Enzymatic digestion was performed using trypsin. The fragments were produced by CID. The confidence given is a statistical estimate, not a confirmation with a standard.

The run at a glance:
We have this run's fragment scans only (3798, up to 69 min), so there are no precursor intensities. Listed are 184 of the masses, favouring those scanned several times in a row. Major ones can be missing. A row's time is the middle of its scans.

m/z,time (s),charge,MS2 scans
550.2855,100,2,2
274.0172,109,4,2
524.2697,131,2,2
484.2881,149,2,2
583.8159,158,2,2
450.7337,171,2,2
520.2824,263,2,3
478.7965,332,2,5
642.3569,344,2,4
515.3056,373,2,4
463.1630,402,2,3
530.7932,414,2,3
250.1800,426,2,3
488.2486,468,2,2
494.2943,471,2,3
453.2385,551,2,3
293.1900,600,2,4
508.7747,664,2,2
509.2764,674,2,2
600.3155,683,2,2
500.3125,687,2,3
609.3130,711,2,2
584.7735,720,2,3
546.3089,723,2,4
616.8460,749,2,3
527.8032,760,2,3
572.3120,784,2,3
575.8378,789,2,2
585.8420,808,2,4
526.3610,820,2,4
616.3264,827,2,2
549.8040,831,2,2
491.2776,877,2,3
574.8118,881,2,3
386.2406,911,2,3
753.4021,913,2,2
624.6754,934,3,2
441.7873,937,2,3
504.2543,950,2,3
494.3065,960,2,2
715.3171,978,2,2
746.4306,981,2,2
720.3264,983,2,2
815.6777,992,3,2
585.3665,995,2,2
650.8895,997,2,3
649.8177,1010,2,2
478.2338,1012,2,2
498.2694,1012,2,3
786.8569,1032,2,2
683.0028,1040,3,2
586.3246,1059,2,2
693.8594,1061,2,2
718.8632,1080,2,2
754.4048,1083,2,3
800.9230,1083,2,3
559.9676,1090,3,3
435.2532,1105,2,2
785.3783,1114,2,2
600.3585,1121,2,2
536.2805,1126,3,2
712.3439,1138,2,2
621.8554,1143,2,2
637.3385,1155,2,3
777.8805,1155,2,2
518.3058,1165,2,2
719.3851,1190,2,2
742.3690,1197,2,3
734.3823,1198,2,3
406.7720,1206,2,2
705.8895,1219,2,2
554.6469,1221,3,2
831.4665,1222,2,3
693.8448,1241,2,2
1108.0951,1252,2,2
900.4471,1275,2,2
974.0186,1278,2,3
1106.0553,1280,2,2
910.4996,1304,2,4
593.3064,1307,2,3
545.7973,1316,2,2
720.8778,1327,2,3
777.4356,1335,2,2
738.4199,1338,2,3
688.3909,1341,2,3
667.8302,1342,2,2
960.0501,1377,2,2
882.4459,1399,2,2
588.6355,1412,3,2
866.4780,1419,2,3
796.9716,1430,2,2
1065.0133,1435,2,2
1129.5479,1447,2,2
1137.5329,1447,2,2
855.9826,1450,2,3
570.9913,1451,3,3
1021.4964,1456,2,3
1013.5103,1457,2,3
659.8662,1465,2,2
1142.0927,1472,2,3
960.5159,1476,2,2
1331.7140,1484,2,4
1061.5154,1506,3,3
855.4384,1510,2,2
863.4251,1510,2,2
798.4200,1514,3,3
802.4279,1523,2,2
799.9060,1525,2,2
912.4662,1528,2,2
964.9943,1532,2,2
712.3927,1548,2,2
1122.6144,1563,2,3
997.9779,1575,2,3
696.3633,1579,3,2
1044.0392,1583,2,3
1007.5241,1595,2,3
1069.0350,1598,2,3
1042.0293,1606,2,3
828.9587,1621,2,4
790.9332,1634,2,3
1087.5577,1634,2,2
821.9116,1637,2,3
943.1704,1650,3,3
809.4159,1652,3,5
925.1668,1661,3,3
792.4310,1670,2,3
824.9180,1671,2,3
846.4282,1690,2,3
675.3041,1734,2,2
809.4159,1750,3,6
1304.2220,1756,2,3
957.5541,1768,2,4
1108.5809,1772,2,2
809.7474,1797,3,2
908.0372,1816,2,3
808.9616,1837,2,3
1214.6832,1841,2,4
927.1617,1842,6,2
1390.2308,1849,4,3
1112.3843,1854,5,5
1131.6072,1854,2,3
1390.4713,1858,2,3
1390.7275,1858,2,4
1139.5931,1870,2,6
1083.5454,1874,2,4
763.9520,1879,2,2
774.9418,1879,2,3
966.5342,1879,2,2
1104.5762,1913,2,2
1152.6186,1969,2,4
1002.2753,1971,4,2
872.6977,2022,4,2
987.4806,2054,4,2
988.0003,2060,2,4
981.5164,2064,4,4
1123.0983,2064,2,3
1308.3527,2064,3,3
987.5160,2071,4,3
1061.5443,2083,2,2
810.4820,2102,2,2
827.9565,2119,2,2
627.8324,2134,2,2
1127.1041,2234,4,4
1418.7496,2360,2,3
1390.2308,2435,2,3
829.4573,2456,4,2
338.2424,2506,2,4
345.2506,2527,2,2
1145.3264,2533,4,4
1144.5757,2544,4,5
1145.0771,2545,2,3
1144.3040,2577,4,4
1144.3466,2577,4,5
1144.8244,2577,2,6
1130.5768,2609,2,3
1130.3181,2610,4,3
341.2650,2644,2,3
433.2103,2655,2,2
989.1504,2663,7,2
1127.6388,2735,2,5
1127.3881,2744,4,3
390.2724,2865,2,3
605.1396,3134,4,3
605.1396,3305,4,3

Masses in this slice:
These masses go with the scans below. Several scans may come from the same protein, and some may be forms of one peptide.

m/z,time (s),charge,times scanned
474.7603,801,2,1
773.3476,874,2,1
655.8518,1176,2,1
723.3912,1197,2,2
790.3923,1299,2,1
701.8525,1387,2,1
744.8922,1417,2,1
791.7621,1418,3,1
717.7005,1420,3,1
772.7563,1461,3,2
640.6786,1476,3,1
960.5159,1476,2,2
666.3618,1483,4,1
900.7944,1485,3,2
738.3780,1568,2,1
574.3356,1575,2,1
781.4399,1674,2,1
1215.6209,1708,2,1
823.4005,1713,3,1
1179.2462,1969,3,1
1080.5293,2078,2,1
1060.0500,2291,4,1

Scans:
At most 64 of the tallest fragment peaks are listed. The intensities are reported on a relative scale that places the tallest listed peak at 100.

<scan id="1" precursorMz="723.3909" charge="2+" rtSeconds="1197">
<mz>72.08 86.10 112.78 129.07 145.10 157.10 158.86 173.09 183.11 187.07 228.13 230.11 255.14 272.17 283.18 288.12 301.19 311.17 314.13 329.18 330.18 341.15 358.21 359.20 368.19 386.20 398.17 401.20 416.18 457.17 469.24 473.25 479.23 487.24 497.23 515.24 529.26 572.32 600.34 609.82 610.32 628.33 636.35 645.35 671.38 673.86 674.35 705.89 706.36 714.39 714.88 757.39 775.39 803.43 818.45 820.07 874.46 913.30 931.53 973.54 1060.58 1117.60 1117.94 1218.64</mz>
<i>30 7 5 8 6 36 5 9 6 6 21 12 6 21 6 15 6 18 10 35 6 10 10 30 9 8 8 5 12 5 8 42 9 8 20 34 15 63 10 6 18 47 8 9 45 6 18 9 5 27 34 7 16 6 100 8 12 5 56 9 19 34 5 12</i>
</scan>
Top hit: VGATGEIFVVNSPR
Match probability: 99%
Peak labels:
818.45 y7
572.32 y5
931.53 y8
628.33 b7
671.38 y6
473.25 y4
157.10 b2
329.18 b4
714.88 prec-NH3(2+)
1117.60 y10
515.24 b6
72.08 immonium V
359.20 y3
714.39 prec-H2O(2+)
272.17 y2
228.13 b3
497.23 b6-H2O
1060.58 y9
610.32 b7-H2O
311.17 b4-H2O
775.39 b8
288.12 int. TGE
874.46 b9
230.11 int. GAT
1218.64 y11
358.21 a5
368.19 b5-H2O
973.54 b10
645.35 y12(2+)
173.09 int. AT
129.07 int. GA
636.35 y12-H2O(2+)
386.20 b5
86.10 immonium L/I
757.39 b8-H2O
609.82 y11(2+)
301.19 a4
255.14 y2-NH3
673.86 y13(2+)
187.07 int. GE
145.10 int. AT-CO
401.20 int. TGEI

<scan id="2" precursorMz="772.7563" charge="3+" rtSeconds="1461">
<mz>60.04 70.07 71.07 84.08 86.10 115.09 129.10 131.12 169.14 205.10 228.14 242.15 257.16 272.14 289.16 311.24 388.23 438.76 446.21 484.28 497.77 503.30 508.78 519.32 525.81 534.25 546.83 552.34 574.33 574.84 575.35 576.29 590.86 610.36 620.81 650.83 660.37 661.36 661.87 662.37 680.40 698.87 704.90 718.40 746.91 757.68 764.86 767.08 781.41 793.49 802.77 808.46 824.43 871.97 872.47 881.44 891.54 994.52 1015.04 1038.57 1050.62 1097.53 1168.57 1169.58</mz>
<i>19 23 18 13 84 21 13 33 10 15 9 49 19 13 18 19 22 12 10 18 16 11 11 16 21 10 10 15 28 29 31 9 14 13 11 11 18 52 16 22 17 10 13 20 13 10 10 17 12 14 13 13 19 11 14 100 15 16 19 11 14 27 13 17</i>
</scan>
Top hit: IQKNPVLQQVACLGYSSVVNR
Match probability: 99%
Peak labels:
881.44 y8
86.10 immonium L/I
661.36 y6
242.15 b2
575.35 b10(2+) iso1
574.84 b10(2+)
574.33 y5
1097.53 y10
70.07 immonium P
388.23 y3
662.37 b12(2+) iso1
718.40 b13(2+)
60.04 immonium S
824.43 y7
257.16 int. QK
484.28 b4
289.16 y2
680.40 b6
1169.58 y11 iso1
767.08 prec-NH3(3+)
994.52 y9
661.87 b12(2+)
497.77 y9(2+)
872.47 b16(2+) iso1
793.49 b7
272.14 y2-NH3
746.91 b14(2+)
84.08 immonium K-NH3
610.36 b11(2+)
1168.57 y11
871.97 b16(2+)

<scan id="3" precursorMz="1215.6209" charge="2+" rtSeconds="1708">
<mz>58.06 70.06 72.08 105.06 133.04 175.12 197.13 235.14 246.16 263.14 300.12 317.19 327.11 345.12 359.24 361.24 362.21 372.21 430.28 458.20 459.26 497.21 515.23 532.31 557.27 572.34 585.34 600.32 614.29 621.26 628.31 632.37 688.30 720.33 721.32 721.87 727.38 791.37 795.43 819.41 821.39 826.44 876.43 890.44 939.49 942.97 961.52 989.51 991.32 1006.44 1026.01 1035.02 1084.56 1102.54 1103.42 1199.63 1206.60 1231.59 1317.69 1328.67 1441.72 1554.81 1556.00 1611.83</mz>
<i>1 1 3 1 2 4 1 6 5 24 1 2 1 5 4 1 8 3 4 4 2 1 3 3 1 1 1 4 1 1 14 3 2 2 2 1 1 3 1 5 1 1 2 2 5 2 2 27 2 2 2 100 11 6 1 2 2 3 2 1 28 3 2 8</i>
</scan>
Top hit: YVVPSC[Carbamidomethyl]LGLPLEYGSYTTALAR
Match probability: 99%
Peak labels:
1035.02 y19(2+)
1441.72 y13
989.51 b9
263.14 b2
628.31 int. PSC[Carbamidomethyl]LGL
1084.56 y20(2+)
362.21 b3
1611.83 y15
235.14 a2
1102.54 y10
246.16 y2
939.49 y9
819.41 b7
345.12 int. PSC[Carbamidomethyl]
175.12 y1
458.20 int. PSC[Carbamidomethyl]L
359.24 y3
430.28 y4
632.37 y6
1231.59 y11
515.23 int. PSC[Carbamidomethyl]LG
72.08 immonium V
1554.81 y14
459.26 b4
1199.63 b11
876.43 b8
961.52 a9
942.97 y17(2+)
1206.60 prec-H2O(2+)
133.04 immonium C(cam)
1026.01 y19-H2O(2+)
688.30 b6-H2O
70.06 immonium P
197.13 int. VP
327.11 int. PSC[Carbamidomethyl]-H2O
1328.67 b12
795.43 y7

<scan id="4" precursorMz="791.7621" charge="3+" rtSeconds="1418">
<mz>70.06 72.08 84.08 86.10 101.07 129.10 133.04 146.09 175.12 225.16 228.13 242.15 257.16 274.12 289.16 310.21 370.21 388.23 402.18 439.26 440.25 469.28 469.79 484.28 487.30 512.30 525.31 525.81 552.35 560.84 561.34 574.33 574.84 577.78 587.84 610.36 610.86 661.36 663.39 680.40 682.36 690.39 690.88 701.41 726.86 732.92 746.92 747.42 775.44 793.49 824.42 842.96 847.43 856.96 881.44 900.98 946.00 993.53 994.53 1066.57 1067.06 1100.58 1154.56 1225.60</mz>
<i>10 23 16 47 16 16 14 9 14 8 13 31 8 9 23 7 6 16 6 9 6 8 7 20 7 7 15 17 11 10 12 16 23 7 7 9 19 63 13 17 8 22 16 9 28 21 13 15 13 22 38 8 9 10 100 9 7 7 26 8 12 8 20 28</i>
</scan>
Relative to scan 2, this peptide measures about 57.02 Da heavier. Recurring here: that scan's b11(2+), y2, y3, y5, y6, y7, y8 and y9. Shifted by that mass, divided by the ion's charge: that scan's b13(2+) to 746.92, y10 to 1154.56, y11 to 1225.60.
Top hit: IQKNPVLQQVAC[Carbamidomethyl]LGYSSVVNR
Match probability: 99%
Peak labels:
881.44 y8
661.36 y6
86.10 immonium L/I
824.42 y7
242.15 b2
726.86 y13(2+)
1225.60 y11
994.53 y9
72.08 immonium V
289.16 y2
574.84 b10(2+)
793.49 b7
484.28 b4
1154.56 y10
680.40 b6
525.81 b9(2+) iso1
574.33 y5
101.07 immonium Q
388.23 y3
84.08 immonium K-NH3
525.31 b9(2+)
747.42 b13(2+) iso1
175.12 y1
133.04 immonium C(cam)
228.13 int. QV
746.92 b13(2+)
663.39 b6-NH3
1067.06 y19(2+) iso1
856.96 b15(2+)
70.06 immonium P
274.12 int. C[Carbamidomethyl]L
847.43 y15(2+)
610.36 b11(2+)
439.26 int. KNPV
1066.57 y19(2+)
469.28 int. VLQQ
257.16 int. QK
577.78 y10(2+)
310.21 int. PVL
487.30 y4
993.53 b18(2+)
370.21 int. LQQ

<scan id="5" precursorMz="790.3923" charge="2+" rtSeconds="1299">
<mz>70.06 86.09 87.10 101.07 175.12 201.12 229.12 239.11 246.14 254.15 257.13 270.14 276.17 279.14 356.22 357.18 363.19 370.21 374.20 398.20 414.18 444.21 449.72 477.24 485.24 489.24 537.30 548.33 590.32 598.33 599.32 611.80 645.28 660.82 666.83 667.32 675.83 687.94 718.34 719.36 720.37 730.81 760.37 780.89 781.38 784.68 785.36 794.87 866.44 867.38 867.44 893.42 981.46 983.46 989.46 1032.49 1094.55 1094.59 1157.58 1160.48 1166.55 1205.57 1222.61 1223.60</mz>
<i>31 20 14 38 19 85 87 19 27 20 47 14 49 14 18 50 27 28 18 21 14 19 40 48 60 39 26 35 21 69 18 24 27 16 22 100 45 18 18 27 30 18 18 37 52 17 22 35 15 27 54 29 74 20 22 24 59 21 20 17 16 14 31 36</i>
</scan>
Top hit: DIQQLDFELNSTR isolated at M+1
Match probability: 90%
Protein: Mitochondria-eating protein (SPATA18, A0A3Q2GWW7)
Peak labels:
667.32 y11-NH3(2+)
229.12 b2
201.12 a2
981.46 y8
598.33 b5
485.24 b4
1094.55 y9
867.44 y7 iso1
781.38 prec-NH3(2+)
357.18 b3
276.17 y2
477.24 y4
257.13 int. QQ
675.83 y11(2+)
101.07 immonium Q
780.89 prec-H2O(2+)
1222.61 y10
720.37 y6 iso1
370.21 int. IQQ
719.36 y6
363.19 y3
611.80 y10(2+)
989.46 b8
666.83 y11-H2O(2+)
590.32 y5
86.09 immonium L/I
175.12 y1
444.21 int. ELNS
866.44 y7
1205.57 y10-NH3

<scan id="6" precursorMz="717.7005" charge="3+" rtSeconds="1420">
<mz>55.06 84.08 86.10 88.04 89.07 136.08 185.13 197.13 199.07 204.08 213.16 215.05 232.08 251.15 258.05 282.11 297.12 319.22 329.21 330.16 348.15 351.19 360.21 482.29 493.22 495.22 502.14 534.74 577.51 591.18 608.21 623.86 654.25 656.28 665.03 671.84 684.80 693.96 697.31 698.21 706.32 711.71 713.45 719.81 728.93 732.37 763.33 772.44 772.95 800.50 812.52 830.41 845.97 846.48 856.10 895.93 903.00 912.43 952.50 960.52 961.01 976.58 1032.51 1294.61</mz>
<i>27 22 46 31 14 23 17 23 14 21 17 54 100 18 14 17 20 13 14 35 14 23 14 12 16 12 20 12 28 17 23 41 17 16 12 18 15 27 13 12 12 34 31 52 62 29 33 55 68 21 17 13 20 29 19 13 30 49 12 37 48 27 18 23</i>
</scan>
Top hit: AC[Carbamidomethyl]DNFSPIRDYVSPVAIVK
Match probability: 99%
Peak labels:
232.08 b2
772.95 y14(2+) iso1
728.93 y13(2+)
772.44 y14(2+)
719.81 b12(2+)
961.01 y17(2+) iso1
86.10 immonium L/I
623.86 y11(2+)
960.52 y17(2+)
711.71 prec-H2O(3+)
763.33 b13(2+)
88.04 immonium D
713.45 y7
903.00 y16(2+)
846.48 y15(2+) iso1
136.08 immonium Y
608.21 b5
84.08 immonium K-NH3
204.08 a2
845.97 y15(2+)
591.18 b5-NH3
812.52 y8

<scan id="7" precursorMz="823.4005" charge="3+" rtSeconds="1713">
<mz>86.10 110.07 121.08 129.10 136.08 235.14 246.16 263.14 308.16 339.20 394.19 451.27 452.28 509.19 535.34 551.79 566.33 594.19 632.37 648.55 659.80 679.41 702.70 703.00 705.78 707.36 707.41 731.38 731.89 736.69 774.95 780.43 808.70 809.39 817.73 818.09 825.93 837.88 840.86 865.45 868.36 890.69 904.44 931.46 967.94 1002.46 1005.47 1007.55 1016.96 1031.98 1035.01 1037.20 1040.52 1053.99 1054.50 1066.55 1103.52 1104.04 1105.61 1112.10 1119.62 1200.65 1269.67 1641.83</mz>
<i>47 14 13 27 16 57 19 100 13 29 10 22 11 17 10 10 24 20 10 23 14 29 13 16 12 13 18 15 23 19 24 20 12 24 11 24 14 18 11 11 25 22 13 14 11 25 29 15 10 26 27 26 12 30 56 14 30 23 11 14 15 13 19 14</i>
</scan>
Top hit: YVVPSC[Carbamidomethyl]LGLPLEYGSYTTALAR with a calcium ion in place of two protons (+37.947 Da) (unlocalised)
Match probability: 40%
Peak labels:
263.14 b2
235.14 a2
86.10 immonium L/I
1103.52 y20(2+)
1053.99 y19(2+)
1005.47 y18(2+)
246.16 y2
136.08 immonium Y
703.00 y19(3+)
865.45 y8-NH3
817.73 prec-NH3(3+)
632.37 y6

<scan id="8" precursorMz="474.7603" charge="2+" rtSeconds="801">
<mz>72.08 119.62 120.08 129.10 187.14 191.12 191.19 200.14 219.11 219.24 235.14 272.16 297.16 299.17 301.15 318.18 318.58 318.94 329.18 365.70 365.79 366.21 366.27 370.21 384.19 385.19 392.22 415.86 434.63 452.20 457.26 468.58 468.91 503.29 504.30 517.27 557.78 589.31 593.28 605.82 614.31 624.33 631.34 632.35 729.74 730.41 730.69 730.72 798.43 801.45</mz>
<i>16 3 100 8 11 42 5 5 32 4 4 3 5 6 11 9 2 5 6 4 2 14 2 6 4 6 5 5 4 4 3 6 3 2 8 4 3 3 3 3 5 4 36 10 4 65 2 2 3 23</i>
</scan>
Top hit: FAVQAEGVK
Match probability: 98%
Peak labels:
120.08 immonium F
730.41 y7
191.12 a2
631.34 y6
219.11 b2
801.45 y8
72.08 immonium V
318.18 b3
129.10 y1-H2O
370.21 int. AVQA
392.22 y8-H2O(2+)
614.31 y6-NH3
365.70 y7(2+)
517.27 b5
503.29 y5

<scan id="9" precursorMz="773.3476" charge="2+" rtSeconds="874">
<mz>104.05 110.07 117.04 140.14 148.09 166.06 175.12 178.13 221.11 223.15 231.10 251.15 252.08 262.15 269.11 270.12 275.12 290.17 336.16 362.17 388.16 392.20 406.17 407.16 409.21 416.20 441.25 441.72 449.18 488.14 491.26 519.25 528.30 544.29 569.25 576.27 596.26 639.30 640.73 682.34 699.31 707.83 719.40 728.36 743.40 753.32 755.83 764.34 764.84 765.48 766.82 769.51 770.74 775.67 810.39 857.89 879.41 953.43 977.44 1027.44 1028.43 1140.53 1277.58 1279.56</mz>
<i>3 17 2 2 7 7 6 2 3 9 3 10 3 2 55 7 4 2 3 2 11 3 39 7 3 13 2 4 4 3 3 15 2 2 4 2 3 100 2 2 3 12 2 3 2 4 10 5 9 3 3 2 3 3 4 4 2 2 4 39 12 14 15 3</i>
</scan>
Top hit: MHHIGC[Carbamidomethyl]QLC[Carbamidomethyl]FSR
Match probability: 99%
Peak labels:
639.30 y10(2+)
269.11 b2
1027.44 y8
406.17 b3
110.07 immonium H
519.25 b4
1277.58 y10
1140.53 y9
707.83 y11(2+)
388.16 b3-H2O
764.84 prec-NH3(2+)
175.12 y1
764.34 prec-H2O(2+)
810.39 y6
275.12 int. HH
977.44 b8
569.25 y4
699.31 y11-NH3(2+)
104.05 immonium M
392.20 y3-NH3
682.34 y5
262.15 y2
576.27 b5

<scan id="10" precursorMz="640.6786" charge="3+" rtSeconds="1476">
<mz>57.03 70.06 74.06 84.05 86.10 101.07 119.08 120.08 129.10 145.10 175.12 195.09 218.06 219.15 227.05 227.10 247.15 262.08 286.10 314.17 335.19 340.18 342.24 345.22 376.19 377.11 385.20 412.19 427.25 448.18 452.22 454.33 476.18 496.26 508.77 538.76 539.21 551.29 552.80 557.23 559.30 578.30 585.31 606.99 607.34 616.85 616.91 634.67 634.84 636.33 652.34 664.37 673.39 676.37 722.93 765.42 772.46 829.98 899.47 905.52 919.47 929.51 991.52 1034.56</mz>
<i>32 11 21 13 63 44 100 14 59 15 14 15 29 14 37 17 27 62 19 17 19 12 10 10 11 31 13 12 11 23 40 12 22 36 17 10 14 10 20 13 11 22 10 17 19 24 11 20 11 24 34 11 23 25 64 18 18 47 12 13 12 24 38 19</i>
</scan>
Top hit: TC[Carbamidomethyl]DVVLKLPELTVYNR
Match probability: 99%
Peak labels:
722.93 y12(2+)
86.10 immonium L/I
262.08 b2
829.98 y14(2+)
452.22 y3
991.52 y8
496.26 y8(2+)
652.34 y5
377.11 b3
676.37 b12-H2O(2+)
616.85 y10(2+)
929.51 b8
673.39 y11(2+)
476.18 b4
578.30 b10(2+)
74.06 a1
634.67 prec-H2O(3+)
552.80 y9(2+)
765.42 y6
772.46 y13(2+)
314.17 int. DVV
227.10 int. PE
175.12 y1
557.23 b5-H2O
340.18 int. LPE
454.33 int. VLKL
70.06 immonium P
634.84 b11(2+)
427.25 int. DVVL
551.29 y4

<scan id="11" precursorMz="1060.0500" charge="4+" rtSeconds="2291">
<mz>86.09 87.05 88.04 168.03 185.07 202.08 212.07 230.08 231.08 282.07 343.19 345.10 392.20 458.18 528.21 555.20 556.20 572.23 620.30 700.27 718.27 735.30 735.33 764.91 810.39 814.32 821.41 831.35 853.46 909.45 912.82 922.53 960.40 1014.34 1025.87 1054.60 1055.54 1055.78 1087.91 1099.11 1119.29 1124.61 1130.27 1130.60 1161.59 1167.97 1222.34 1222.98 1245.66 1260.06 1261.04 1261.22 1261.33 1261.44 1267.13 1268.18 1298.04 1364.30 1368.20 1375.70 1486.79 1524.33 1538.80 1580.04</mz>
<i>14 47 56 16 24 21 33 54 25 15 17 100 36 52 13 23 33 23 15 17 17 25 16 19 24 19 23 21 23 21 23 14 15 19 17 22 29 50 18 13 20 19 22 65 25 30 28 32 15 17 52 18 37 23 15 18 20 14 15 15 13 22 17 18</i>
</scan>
Top hit: NDDLNYIQTLLTVSLTLHLLQADEHTLPIAADLMTSSR isolated at M+1
Match probability: 45%
Not ruled out: NDDLNYIQ[Deamidated]TLLTVSLTLHLLQADEHTLPIAADLMTSSR (prob. 5%); NDDLNYIQTLLTVSLTLHLLQ[Deamidated]ADEHTLPIAADLMTSSR (prob. 5%)
Peak labels (first sequence):
345.10 b3
1130.60 y31(3+) iso1
88.04 immonium D
230.08 b2
458.18 b4
87.05 a1
556.20 b5-NH3 iso1
212.07 b2-H2O
1167.97 y32(3+)
1055.54 prec-NH3(4+)
1222.34 y33(3+)
735.30 b6
1161.59 y11
555.20 b5-NH3
572.23 b5
821.41 y15(2+)
1130.27 y31(3+)
831.35 b7-NH3
202.08 a2
1298.04 y35(3+)
343.19 int. IQT
718.27 b6-NH3
1025.87 b27(3+)

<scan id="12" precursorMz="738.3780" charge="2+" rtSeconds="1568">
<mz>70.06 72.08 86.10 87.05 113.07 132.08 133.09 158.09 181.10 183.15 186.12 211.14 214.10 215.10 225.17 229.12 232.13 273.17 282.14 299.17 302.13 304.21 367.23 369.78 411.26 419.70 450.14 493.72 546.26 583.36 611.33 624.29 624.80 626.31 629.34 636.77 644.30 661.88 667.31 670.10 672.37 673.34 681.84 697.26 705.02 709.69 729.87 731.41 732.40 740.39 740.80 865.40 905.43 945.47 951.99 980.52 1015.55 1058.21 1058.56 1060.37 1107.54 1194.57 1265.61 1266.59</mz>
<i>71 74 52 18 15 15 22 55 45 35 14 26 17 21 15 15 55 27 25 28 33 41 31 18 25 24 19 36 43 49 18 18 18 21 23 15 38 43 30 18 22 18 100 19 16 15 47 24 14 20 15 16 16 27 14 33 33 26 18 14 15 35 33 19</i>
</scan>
Top hit: unassigned

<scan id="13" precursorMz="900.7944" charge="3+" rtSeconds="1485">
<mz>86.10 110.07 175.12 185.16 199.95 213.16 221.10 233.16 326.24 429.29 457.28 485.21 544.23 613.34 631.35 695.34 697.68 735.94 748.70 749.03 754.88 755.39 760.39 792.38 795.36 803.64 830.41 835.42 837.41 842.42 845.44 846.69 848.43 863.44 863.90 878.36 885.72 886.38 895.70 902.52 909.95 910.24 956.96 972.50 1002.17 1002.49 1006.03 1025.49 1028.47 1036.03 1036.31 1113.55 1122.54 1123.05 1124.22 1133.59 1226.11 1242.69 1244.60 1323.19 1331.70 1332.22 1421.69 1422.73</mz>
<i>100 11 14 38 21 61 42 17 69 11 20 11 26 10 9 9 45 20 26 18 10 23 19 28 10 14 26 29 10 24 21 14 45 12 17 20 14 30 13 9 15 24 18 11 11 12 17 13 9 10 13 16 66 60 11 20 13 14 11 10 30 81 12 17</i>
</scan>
Top hit: IVLMPVHTDADIDKIQLEIQAGSR, carrying a calcium ion in place of two protons (+37.947 Da) at an undetermined site
Match probability: 40%
Peak labels:
86.10 immonium L/I
326.24 b3
1122.54 y20(2+)
213.16 b2
185.16 a2
457.28 b4
760.39 y7
1113.55 y20-H2O(2+)
175.12 y1
1242.69 y11
1244.60 y22(2+)
613.34 y6-H2O
754.88 y13(2+)
631.35 y6

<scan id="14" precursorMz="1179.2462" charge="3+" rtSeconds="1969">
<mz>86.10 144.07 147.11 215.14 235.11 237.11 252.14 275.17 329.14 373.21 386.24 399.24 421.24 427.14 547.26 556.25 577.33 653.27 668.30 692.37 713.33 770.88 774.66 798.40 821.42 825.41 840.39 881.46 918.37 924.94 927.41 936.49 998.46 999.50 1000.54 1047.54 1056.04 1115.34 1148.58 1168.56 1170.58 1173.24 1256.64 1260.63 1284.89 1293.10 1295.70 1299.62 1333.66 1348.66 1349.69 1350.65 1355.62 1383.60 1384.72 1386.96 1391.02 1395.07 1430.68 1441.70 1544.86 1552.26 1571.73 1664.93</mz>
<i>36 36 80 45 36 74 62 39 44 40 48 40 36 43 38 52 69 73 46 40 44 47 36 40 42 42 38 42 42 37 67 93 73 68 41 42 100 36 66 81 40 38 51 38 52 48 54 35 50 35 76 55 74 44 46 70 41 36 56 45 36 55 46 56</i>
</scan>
Top hit: AYLTNLYLSADSEKVQEAIQEGIASATMFDGAK isolated at M+1
Match probability: 50%
Not ruled out: AYLTNLYLSADSEKVQ[Deamidated]EAIQEGIASATMFDGAK (prob. 15%); AYLTN[Deamidated]LYLSADSEKVQEAIQEGIASATMFDGAK (prob. 10%)
Protein: 5'-nucleotidase, cytosolic IB (NT5C1B, F7AJ59), if the peptide is right
Peak labels (first sequence):
1168.56 y12
147.11 y1
998.46 y10
927.41 y9
668.30 y6
1441.70 b13
329.14 int. QEA
713.33 y14(2+)
1047.54 y20(2+)
821.42 b7-H2O
275.17 y3
840.39 y8
1260.63 b23-NH3(2+)
1173.24 prec-NH3(3+)
547.26 y11-H2O(2+)
924.94 y18-H2O(2+)
235.11 b2
86.10 immonium L/I
1348.66 y26(2+)

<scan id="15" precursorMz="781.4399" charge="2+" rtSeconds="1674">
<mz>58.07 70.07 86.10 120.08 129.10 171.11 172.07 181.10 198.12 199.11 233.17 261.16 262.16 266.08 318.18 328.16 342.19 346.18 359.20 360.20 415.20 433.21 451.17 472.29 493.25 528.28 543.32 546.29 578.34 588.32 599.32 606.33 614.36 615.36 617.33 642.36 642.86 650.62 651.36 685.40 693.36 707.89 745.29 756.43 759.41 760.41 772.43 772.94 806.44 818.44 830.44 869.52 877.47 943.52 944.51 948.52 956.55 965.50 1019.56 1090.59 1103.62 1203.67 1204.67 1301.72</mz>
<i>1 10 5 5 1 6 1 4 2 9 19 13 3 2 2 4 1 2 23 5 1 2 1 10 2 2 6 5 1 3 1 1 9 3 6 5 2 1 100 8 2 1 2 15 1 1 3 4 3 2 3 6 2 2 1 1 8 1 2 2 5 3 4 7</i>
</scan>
Top hit: FLPTFSLAAAALPSR
Match probability: 99%
Peak labels:
651.36 y13(2+)
359.20 y3
233.17 a2
756.43 y8
261.16 b2
70.07 immonium P
472.29 y4
199.11 int. PT
614.36 y6
685.40 y7
956.55 y10
1301.72 y13
617.33 int. PTFSLA
543.32 y5
869.52 y9
171.11 int. PT-CO
642.36 y13-H2O(2+)
120.08 immonium F
546.29 int. PTFSL
1103.62 y11
86.10 immonium L/I
772.94 prec-NH3(2+)
181.10 int. PT-H2O
328.16 int. PTF-H2O
1204.67 y12
806.44 b7
588.32 b5-H2O
772.43 prec-H2O(2+)
1203.67 b12
693.36 b6
1090.59 b11
877.47 b8
346.18 int. PTF
433.21 int. PTFS
642.86 y13-NH3(2+)
1019.56 b10
707.89 y14(2+)
606.33 b5
948.52 b9
578.34 a5

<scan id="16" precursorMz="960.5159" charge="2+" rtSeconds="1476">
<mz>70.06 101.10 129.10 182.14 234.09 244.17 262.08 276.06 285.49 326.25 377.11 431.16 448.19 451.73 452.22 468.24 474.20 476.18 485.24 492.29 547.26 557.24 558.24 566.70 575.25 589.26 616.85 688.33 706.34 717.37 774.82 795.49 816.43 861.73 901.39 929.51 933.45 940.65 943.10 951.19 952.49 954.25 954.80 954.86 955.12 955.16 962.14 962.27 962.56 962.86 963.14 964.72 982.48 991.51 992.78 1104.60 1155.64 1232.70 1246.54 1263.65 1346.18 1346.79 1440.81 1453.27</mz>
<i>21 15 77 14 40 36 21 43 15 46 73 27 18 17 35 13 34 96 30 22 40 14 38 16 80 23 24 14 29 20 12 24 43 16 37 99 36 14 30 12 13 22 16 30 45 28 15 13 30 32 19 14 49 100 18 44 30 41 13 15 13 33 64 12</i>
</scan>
The same neutral mass as scan 10, at another charge and at about the same time. Recurring here: that scan's b2, b3, b4, b8, y3, y8 and y10(2+).
Top hit: TC[Carbamidomethyl]DVVLKLPELTVYNR
Match probability: 99%
Peak labels:
991.51 y8
929.51 b8
476.18 b4
575.25 b5
377.11 b3
1104.60 y9
816.43 b7
1232.70 y10
234.09 a2
452.22 y3
474.20 int. C[Carbamidomethyl]DVV
616.85 y10(2+)
70.06 immonium P
262.08 b2
688.33 b6
557.24 b5-H2O

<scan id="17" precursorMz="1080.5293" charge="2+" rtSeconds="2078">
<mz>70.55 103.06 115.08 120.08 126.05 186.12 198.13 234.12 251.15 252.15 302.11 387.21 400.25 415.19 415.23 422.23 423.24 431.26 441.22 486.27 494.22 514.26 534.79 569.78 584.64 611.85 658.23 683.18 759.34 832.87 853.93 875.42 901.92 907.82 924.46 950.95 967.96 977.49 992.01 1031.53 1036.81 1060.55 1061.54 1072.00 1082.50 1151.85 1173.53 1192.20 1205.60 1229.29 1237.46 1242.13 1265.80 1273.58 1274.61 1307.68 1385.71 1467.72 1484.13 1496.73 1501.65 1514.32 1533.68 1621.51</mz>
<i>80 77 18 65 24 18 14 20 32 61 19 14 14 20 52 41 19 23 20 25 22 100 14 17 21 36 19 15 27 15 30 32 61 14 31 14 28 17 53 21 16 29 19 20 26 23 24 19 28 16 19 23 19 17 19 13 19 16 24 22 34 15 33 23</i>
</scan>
Top hit: unidentified

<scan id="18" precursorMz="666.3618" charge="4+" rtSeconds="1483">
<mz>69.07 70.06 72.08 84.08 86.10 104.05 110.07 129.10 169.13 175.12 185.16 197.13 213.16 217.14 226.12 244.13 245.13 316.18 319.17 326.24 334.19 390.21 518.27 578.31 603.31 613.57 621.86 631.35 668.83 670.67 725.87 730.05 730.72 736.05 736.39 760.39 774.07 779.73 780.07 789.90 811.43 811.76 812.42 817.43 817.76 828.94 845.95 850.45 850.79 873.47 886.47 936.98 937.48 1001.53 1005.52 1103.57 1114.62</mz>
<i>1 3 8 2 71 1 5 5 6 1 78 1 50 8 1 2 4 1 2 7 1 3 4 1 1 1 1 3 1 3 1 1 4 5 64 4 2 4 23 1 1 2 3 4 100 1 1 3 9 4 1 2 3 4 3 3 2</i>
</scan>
Top hit: IVLMPVHTDADIDKIQLEIQAGSR
Match probability: 99%
Peak labels:
185.16 a2
86.10 immonium L/I
213.16 b2
72.08 immonium V
217.14 int. LM-CO
326.24 b3
169.13 int. PV-CO
110.07 immonium H
736.05 y20(3+)
760.39 y7
779.73 y21(3+)
873.47 y8
817.43 y22(3+)
518.27 y5
245.13 int. LM
1001.53 y9
70.06 immonium P
937.48 y17(2+) iso1
631.35 y6
1103.57 y20(2+)
390.21 y4
1005.52 y18(2+)
670.67 y18(3+)
850.45 y23(3+)
84.08 immonium K-NH3
936.98 y17(2+)
319.17 y3
1114.62 y10
244.13 int. DK
886.47 y16(2+)
175.12 y1
828.94 y15(2+)
334.19 int. PVH
197.13 int. PV
621.86 y11(2+)
104.05 immonium M
316.18 y6(2+)

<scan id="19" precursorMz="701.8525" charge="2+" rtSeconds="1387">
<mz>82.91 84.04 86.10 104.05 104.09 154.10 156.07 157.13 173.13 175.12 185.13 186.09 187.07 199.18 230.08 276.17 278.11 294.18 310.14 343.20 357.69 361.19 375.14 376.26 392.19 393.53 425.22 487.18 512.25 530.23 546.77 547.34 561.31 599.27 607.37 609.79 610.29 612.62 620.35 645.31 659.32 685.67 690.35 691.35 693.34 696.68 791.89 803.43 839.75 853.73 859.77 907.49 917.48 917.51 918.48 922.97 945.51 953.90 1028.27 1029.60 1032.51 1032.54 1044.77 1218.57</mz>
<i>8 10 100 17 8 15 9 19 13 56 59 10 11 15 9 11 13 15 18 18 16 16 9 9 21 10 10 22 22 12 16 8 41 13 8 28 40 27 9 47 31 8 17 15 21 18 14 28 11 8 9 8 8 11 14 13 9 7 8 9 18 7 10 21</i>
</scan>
Top hit: IAN[Deamidated]ADNLESIWR
Match probability: 98%
Peak labels:
86.10 immonium L/I
185.13 b2
175.12 y1
645.31 y11(2+)
561.31 y4
610.29 y10(2+) iso1
803.43 y6
609.79 y10(2+)
1218.57 y10
693.34 prec-NH3(2+)
157.13 a2
1032.51 y8
690.35 y5
361.19 y2
84.04 immonium E-H2O
917.48 y7

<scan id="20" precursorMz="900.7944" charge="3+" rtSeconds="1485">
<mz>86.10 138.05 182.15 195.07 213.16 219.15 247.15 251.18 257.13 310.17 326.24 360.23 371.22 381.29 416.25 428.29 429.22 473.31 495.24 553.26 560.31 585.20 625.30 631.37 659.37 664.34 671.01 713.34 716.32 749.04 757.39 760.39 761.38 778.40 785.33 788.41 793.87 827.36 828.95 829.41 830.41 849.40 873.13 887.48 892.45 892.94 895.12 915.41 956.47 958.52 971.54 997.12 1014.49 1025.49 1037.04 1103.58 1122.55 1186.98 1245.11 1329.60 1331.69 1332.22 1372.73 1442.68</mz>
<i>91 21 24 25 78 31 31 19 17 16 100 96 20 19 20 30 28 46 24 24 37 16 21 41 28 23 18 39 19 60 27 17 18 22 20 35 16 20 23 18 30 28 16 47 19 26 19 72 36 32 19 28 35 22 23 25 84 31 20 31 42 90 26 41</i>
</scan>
Top hit: IVLMPVHTDADIDKIQLEIQAGSR with a calcium ion in place of two protons (+37.947 Da); the site is not settled
Match probability: 40%
Peak labels:
326.24 b3
86.10 immonium L/I
1122.55 y20(2+)
213.16 b2
828.95 y15(2+)
895.12 prec-NH3(3+)
760.39 y7
793.87 b14(2+)

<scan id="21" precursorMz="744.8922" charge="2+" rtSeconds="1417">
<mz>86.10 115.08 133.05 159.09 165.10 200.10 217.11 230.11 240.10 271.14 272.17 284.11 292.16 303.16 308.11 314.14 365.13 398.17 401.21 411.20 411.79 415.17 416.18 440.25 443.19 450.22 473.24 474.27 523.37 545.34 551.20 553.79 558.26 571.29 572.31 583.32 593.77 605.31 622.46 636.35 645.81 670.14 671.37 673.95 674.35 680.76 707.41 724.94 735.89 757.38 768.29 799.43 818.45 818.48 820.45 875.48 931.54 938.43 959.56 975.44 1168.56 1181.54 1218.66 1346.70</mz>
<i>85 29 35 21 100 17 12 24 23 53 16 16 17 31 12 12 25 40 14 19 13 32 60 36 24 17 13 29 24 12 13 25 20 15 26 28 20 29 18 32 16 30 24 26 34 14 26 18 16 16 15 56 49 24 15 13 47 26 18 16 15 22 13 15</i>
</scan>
Compared with scan 1, this peptide measures about 43.00 Da heavier. Shared peaks include scan 1's y2, y4, y5, y6, y7, y8 and y11. Shifted by that mass: that scan's b2 to 200.10, b3 to 271.14, b6 to 558.26.
Top hit: [Carbamyl]-VGATGEIFVVNSPR
Match probability: 90%
Peak labels:
86.10 immonium L/I
271.14 b3
818.45 y7
931.54 y8
636.35 y12-H2O(2+)
115.08 a1
572.31 y5
671.37 y6
558.26 b6
411.20 b5-H2O
200.10 b2
272.17 y2
735.89 prec-H2O(2+)
1346.70 y13
401.21 y7-NH3(2+)
1218.66 y11
473.24 y4

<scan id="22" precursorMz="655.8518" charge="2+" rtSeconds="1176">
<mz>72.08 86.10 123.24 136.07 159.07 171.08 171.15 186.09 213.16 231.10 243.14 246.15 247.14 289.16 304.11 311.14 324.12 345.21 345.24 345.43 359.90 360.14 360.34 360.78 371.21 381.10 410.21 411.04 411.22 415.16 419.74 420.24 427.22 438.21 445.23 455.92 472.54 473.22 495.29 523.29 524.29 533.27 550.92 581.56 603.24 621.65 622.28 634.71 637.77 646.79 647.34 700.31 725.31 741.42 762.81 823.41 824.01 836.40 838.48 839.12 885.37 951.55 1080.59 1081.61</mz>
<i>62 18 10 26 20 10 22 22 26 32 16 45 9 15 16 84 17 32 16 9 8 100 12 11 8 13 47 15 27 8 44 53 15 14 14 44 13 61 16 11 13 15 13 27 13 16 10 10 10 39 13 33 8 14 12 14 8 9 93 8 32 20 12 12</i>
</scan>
Top hit: TEEIPPLIENR
Match probability: 99%
Peak labels:
360.14 b3
838.48 y7
473.22 b4
419.74 y7(2+)
231.10 b2
951.55 y8
86.10 immonium L/I
289.16 y2
445.23 a4
741.42 y6
647.34 prec-NH3(2+)
1080.59 y9
371.21 y6(2+)

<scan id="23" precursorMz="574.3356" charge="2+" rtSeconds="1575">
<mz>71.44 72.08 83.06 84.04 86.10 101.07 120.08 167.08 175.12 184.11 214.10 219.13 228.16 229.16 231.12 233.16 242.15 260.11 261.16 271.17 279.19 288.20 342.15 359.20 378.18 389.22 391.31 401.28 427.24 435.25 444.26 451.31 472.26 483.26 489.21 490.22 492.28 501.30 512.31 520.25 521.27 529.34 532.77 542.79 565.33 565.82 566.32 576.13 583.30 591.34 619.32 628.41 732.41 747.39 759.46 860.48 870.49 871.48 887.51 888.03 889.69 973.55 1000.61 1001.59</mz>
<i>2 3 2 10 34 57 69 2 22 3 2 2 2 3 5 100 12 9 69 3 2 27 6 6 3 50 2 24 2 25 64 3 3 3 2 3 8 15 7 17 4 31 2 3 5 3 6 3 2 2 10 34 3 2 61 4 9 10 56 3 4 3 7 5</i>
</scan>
Top hit: FLQMVQLLR
Match probability: 99%
Peak labels:
233.16 a2
120.08 immonium F
261.16 b2
444.26 y7(2+)
759.46 y6
101.07 immonium Q
887.51 y7
389.22 b3
86.10 immonium L/I
628.41 y5
529.34 y4
288.20 y2
401.28 y3
175.12 y1
520.25 b4
242.15 int. LQ
619.32 b5
84.04 immonium Q-NH3
260.11 int. QM
870.49 y7-NH3
492.28 y8-NH3(2+)
512.31 y4-NH3
1000.61 y8
565.33 prec-H2O(2+)
231.12 int. MV
860.48 b7
472.26 int. LQMV
973.55 b8
72.08 immonium V
565.82 prec-NH3(2+)
271.17 y2-NH3
747.39 b6

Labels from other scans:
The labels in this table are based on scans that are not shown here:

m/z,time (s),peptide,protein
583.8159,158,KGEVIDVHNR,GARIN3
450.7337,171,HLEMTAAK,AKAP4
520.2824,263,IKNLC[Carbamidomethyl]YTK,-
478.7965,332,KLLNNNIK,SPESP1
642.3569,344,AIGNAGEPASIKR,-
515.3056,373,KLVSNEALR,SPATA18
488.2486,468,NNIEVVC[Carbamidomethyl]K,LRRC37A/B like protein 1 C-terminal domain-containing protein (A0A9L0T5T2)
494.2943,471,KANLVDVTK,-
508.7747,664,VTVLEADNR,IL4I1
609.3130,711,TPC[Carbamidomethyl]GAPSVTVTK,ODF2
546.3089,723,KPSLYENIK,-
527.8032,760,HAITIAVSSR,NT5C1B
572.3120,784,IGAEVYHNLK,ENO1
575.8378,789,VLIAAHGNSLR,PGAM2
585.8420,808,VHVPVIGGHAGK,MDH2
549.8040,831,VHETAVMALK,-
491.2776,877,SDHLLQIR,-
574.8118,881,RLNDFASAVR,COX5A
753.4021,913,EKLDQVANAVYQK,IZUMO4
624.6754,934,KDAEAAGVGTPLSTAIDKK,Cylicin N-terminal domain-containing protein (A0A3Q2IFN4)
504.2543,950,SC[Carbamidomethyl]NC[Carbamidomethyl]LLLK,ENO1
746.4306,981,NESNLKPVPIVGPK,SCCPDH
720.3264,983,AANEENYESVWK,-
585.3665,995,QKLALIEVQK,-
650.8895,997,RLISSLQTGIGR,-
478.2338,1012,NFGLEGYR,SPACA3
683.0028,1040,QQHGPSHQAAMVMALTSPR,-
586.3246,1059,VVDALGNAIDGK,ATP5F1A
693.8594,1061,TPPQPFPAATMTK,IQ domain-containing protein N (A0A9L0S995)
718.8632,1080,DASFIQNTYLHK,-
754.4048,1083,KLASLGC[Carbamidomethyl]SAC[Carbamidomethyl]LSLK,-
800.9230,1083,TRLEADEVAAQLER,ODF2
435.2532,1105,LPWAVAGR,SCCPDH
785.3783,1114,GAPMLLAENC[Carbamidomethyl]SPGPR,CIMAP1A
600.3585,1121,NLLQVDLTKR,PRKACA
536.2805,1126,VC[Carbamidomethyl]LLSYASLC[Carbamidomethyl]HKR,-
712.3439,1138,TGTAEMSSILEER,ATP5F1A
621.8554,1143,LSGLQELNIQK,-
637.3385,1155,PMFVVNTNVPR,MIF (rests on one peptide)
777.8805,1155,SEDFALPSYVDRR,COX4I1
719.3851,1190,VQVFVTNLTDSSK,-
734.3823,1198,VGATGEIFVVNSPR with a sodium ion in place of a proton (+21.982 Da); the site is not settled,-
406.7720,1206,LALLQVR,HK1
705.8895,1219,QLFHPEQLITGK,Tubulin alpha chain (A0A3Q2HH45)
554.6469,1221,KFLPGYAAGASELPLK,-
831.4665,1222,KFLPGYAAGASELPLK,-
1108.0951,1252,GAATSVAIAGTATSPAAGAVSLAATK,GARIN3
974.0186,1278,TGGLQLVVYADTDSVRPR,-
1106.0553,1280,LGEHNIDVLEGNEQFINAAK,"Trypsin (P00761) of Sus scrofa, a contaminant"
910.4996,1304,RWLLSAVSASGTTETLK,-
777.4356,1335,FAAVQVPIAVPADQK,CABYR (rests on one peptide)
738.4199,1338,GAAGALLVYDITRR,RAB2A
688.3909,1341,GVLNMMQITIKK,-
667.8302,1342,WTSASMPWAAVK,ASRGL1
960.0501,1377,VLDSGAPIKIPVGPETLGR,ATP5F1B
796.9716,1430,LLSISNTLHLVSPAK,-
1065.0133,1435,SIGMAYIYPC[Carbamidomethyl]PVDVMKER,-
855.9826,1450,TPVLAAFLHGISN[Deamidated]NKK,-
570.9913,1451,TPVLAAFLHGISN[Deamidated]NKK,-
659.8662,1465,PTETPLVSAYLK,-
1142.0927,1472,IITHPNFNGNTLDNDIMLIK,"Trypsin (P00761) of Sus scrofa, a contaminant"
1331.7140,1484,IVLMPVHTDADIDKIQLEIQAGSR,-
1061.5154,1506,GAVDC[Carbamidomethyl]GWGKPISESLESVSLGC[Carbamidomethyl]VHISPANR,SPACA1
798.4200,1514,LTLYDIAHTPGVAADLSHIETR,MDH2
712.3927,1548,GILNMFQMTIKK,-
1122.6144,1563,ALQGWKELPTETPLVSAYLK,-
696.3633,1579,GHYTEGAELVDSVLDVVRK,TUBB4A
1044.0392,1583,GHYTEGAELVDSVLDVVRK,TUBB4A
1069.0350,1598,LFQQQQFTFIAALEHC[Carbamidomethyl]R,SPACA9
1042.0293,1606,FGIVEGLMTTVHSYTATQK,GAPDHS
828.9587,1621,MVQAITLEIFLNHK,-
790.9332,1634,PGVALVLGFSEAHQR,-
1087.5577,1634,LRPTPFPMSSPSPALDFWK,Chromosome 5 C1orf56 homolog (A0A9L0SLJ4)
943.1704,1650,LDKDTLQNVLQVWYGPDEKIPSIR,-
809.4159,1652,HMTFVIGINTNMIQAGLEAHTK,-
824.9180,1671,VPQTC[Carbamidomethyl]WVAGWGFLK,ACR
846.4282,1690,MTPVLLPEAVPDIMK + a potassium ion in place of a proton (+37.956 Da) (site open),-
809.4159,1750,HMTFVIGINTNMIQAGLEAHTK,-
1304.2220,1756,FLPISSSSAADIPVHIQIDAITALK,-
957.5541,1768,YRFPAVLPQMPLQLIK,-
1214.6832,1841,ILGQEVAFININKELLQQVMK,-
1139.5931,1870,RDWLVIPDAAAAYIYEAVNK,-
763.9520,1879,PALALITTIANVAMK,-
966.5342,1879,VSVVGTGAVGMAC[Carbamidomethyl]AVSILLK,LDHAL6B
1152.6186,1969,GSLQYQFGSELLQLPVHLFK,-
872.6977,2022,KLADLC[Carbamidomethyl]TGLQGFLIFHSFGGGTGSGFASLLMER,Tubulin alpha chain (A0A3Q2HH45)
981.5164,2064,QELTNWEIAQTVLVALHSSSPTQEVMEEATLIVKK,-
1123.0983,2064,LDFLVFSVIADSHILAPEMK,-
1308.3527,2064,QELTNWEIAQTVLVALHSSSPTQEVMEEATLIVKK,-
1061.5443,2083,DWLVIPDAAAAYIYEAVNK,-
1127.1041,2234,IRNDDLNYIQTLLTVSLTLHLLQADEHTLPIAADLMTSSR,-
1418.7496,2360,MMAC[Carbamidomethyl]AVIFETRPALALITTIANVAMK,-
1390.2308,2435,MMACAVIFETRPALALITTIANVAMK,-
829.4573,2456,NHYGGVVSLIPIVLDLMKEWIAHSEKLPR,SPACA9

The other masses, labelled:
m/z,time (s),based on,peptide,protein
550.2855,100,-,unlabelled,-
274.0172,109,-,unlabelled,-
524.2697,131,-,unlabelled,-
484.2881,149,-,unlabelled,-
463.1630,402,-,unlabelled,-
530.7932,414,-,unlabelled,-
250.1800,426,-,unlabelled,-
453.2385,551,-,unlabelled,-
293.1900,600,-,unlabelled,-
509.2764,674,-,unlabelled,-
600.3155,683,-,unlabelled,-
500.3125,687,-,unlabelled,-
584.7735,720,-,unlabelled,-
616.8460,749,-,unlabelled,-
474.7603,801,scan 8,FAVQAEGVK,-
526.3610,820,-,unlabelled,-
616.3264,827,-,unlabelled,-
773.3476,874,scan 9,MHHIGC[Carbamidomethyl]QLC[Carbamidomethyl]FSR,-
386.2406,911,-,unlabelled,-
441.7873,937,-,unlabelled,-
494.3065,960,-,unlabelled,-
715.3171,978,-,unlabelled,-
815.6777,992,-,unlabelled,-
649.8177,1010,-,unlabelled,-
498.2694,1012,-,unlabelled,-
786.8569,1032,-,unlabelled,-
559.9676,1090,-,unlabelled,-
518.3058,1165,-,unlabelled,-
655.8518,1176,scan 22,TEEIPPLIENR,-
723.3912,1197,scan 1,VGATGEIFVVNSPR,-
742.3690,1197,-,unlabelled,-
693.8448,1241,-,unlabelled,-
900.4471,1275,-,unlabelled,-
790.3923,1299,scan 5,DIQQLDFELNSTR isolated at M+1,SPATA18
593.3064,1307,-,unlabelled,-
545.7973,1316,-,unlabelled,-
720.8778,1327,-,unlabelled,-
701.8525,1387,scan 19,IAN[Deamidated]ADNLESIWR,-
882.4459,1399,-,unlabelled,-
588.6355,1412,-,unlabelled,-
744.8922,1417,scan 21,[Carbamyl]-VGATGEIFVVNSPR,-
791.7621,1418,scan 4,IQKNPVLQQVAC[Carbamidomethyl]LGYSSVVNR,-
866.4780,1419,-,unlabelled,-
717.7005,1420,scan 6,AC[Carbamidomethyl]DNFSPIRDYVSPVAIVK,-
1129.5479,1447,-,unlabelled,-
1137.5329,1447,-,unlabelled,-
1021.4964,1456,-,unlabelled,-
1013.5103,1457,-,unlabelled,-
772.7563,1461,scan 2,IQKNPVLQQVACLGYSSVVNR,-
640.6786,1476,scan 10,TC[Carbamidomethyl]DVVLKLPELTVYNR,-
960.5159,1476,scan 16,TC[Carbamidomethyl]DVVLKLPELTVYNR,-
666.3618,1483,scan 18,IVLMPVHTDADIDKIQLEIQAGSR,-
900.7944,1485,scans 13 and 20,IVLMPVHTDADIDKIQLEIQAGSR with a calcium ion in place of two protons (+37.947 Da) (unlocalised) (only a guess),-
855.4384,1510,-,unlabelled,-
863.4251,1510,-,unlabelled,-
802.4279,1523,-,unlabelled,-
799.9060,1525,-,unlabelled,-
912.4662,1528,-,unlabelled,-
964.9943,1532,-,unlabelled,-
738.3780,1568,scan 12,unlabelled,-
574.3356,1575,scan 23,FLQMVQLLR,-
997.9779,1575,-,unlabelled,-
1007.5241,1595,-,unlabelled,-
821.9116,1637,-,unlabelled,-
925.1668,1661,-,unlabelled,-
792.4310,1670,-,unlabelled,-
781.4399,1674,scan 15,FLPTFSLAAAALPSR,-
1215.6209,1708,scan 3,YVVPSC[Carbamidomethyl]LGLPLEYGSYTTALAR,-
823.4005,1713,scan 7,"YVVPSC[Carbamidomethyl]LGLPLEYGSYTTALAR, carrying a calcium ion in place of two protons (+37.947 Da) at an undetermined site (only a guess)",-
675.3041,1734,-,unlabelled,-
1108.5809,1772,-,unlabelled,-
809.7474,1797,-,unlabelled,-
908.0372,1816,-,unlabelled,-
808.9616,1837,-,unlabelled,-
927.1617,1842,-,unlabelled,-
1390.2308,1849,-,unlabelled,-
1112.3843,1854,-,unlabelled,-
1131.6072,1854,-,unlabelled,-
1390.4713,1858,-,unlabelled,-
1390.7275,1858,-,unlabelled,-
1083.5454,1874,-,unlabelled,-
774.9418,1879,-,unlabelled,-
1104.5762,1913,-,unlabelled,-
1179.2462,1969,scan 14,AYLTNLYLSADSEKVQEAIQEGIASATMFDGAK isolated at M+1 (uncertain),"NT5C1B, if the peptide is right"
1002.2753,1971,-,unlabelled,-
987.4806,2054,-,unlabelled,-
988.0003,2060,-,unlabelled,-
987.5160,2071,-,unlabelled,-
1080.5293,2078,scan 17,unlabelled,-
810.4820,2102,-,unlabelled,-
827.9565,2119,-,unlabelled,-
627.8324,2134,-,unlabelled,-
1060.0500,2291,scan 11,NDDLNYIQTLLTVSLTLHLLQADEHTLPIAADLMTSSR isolated at M+1 (only a guess),-
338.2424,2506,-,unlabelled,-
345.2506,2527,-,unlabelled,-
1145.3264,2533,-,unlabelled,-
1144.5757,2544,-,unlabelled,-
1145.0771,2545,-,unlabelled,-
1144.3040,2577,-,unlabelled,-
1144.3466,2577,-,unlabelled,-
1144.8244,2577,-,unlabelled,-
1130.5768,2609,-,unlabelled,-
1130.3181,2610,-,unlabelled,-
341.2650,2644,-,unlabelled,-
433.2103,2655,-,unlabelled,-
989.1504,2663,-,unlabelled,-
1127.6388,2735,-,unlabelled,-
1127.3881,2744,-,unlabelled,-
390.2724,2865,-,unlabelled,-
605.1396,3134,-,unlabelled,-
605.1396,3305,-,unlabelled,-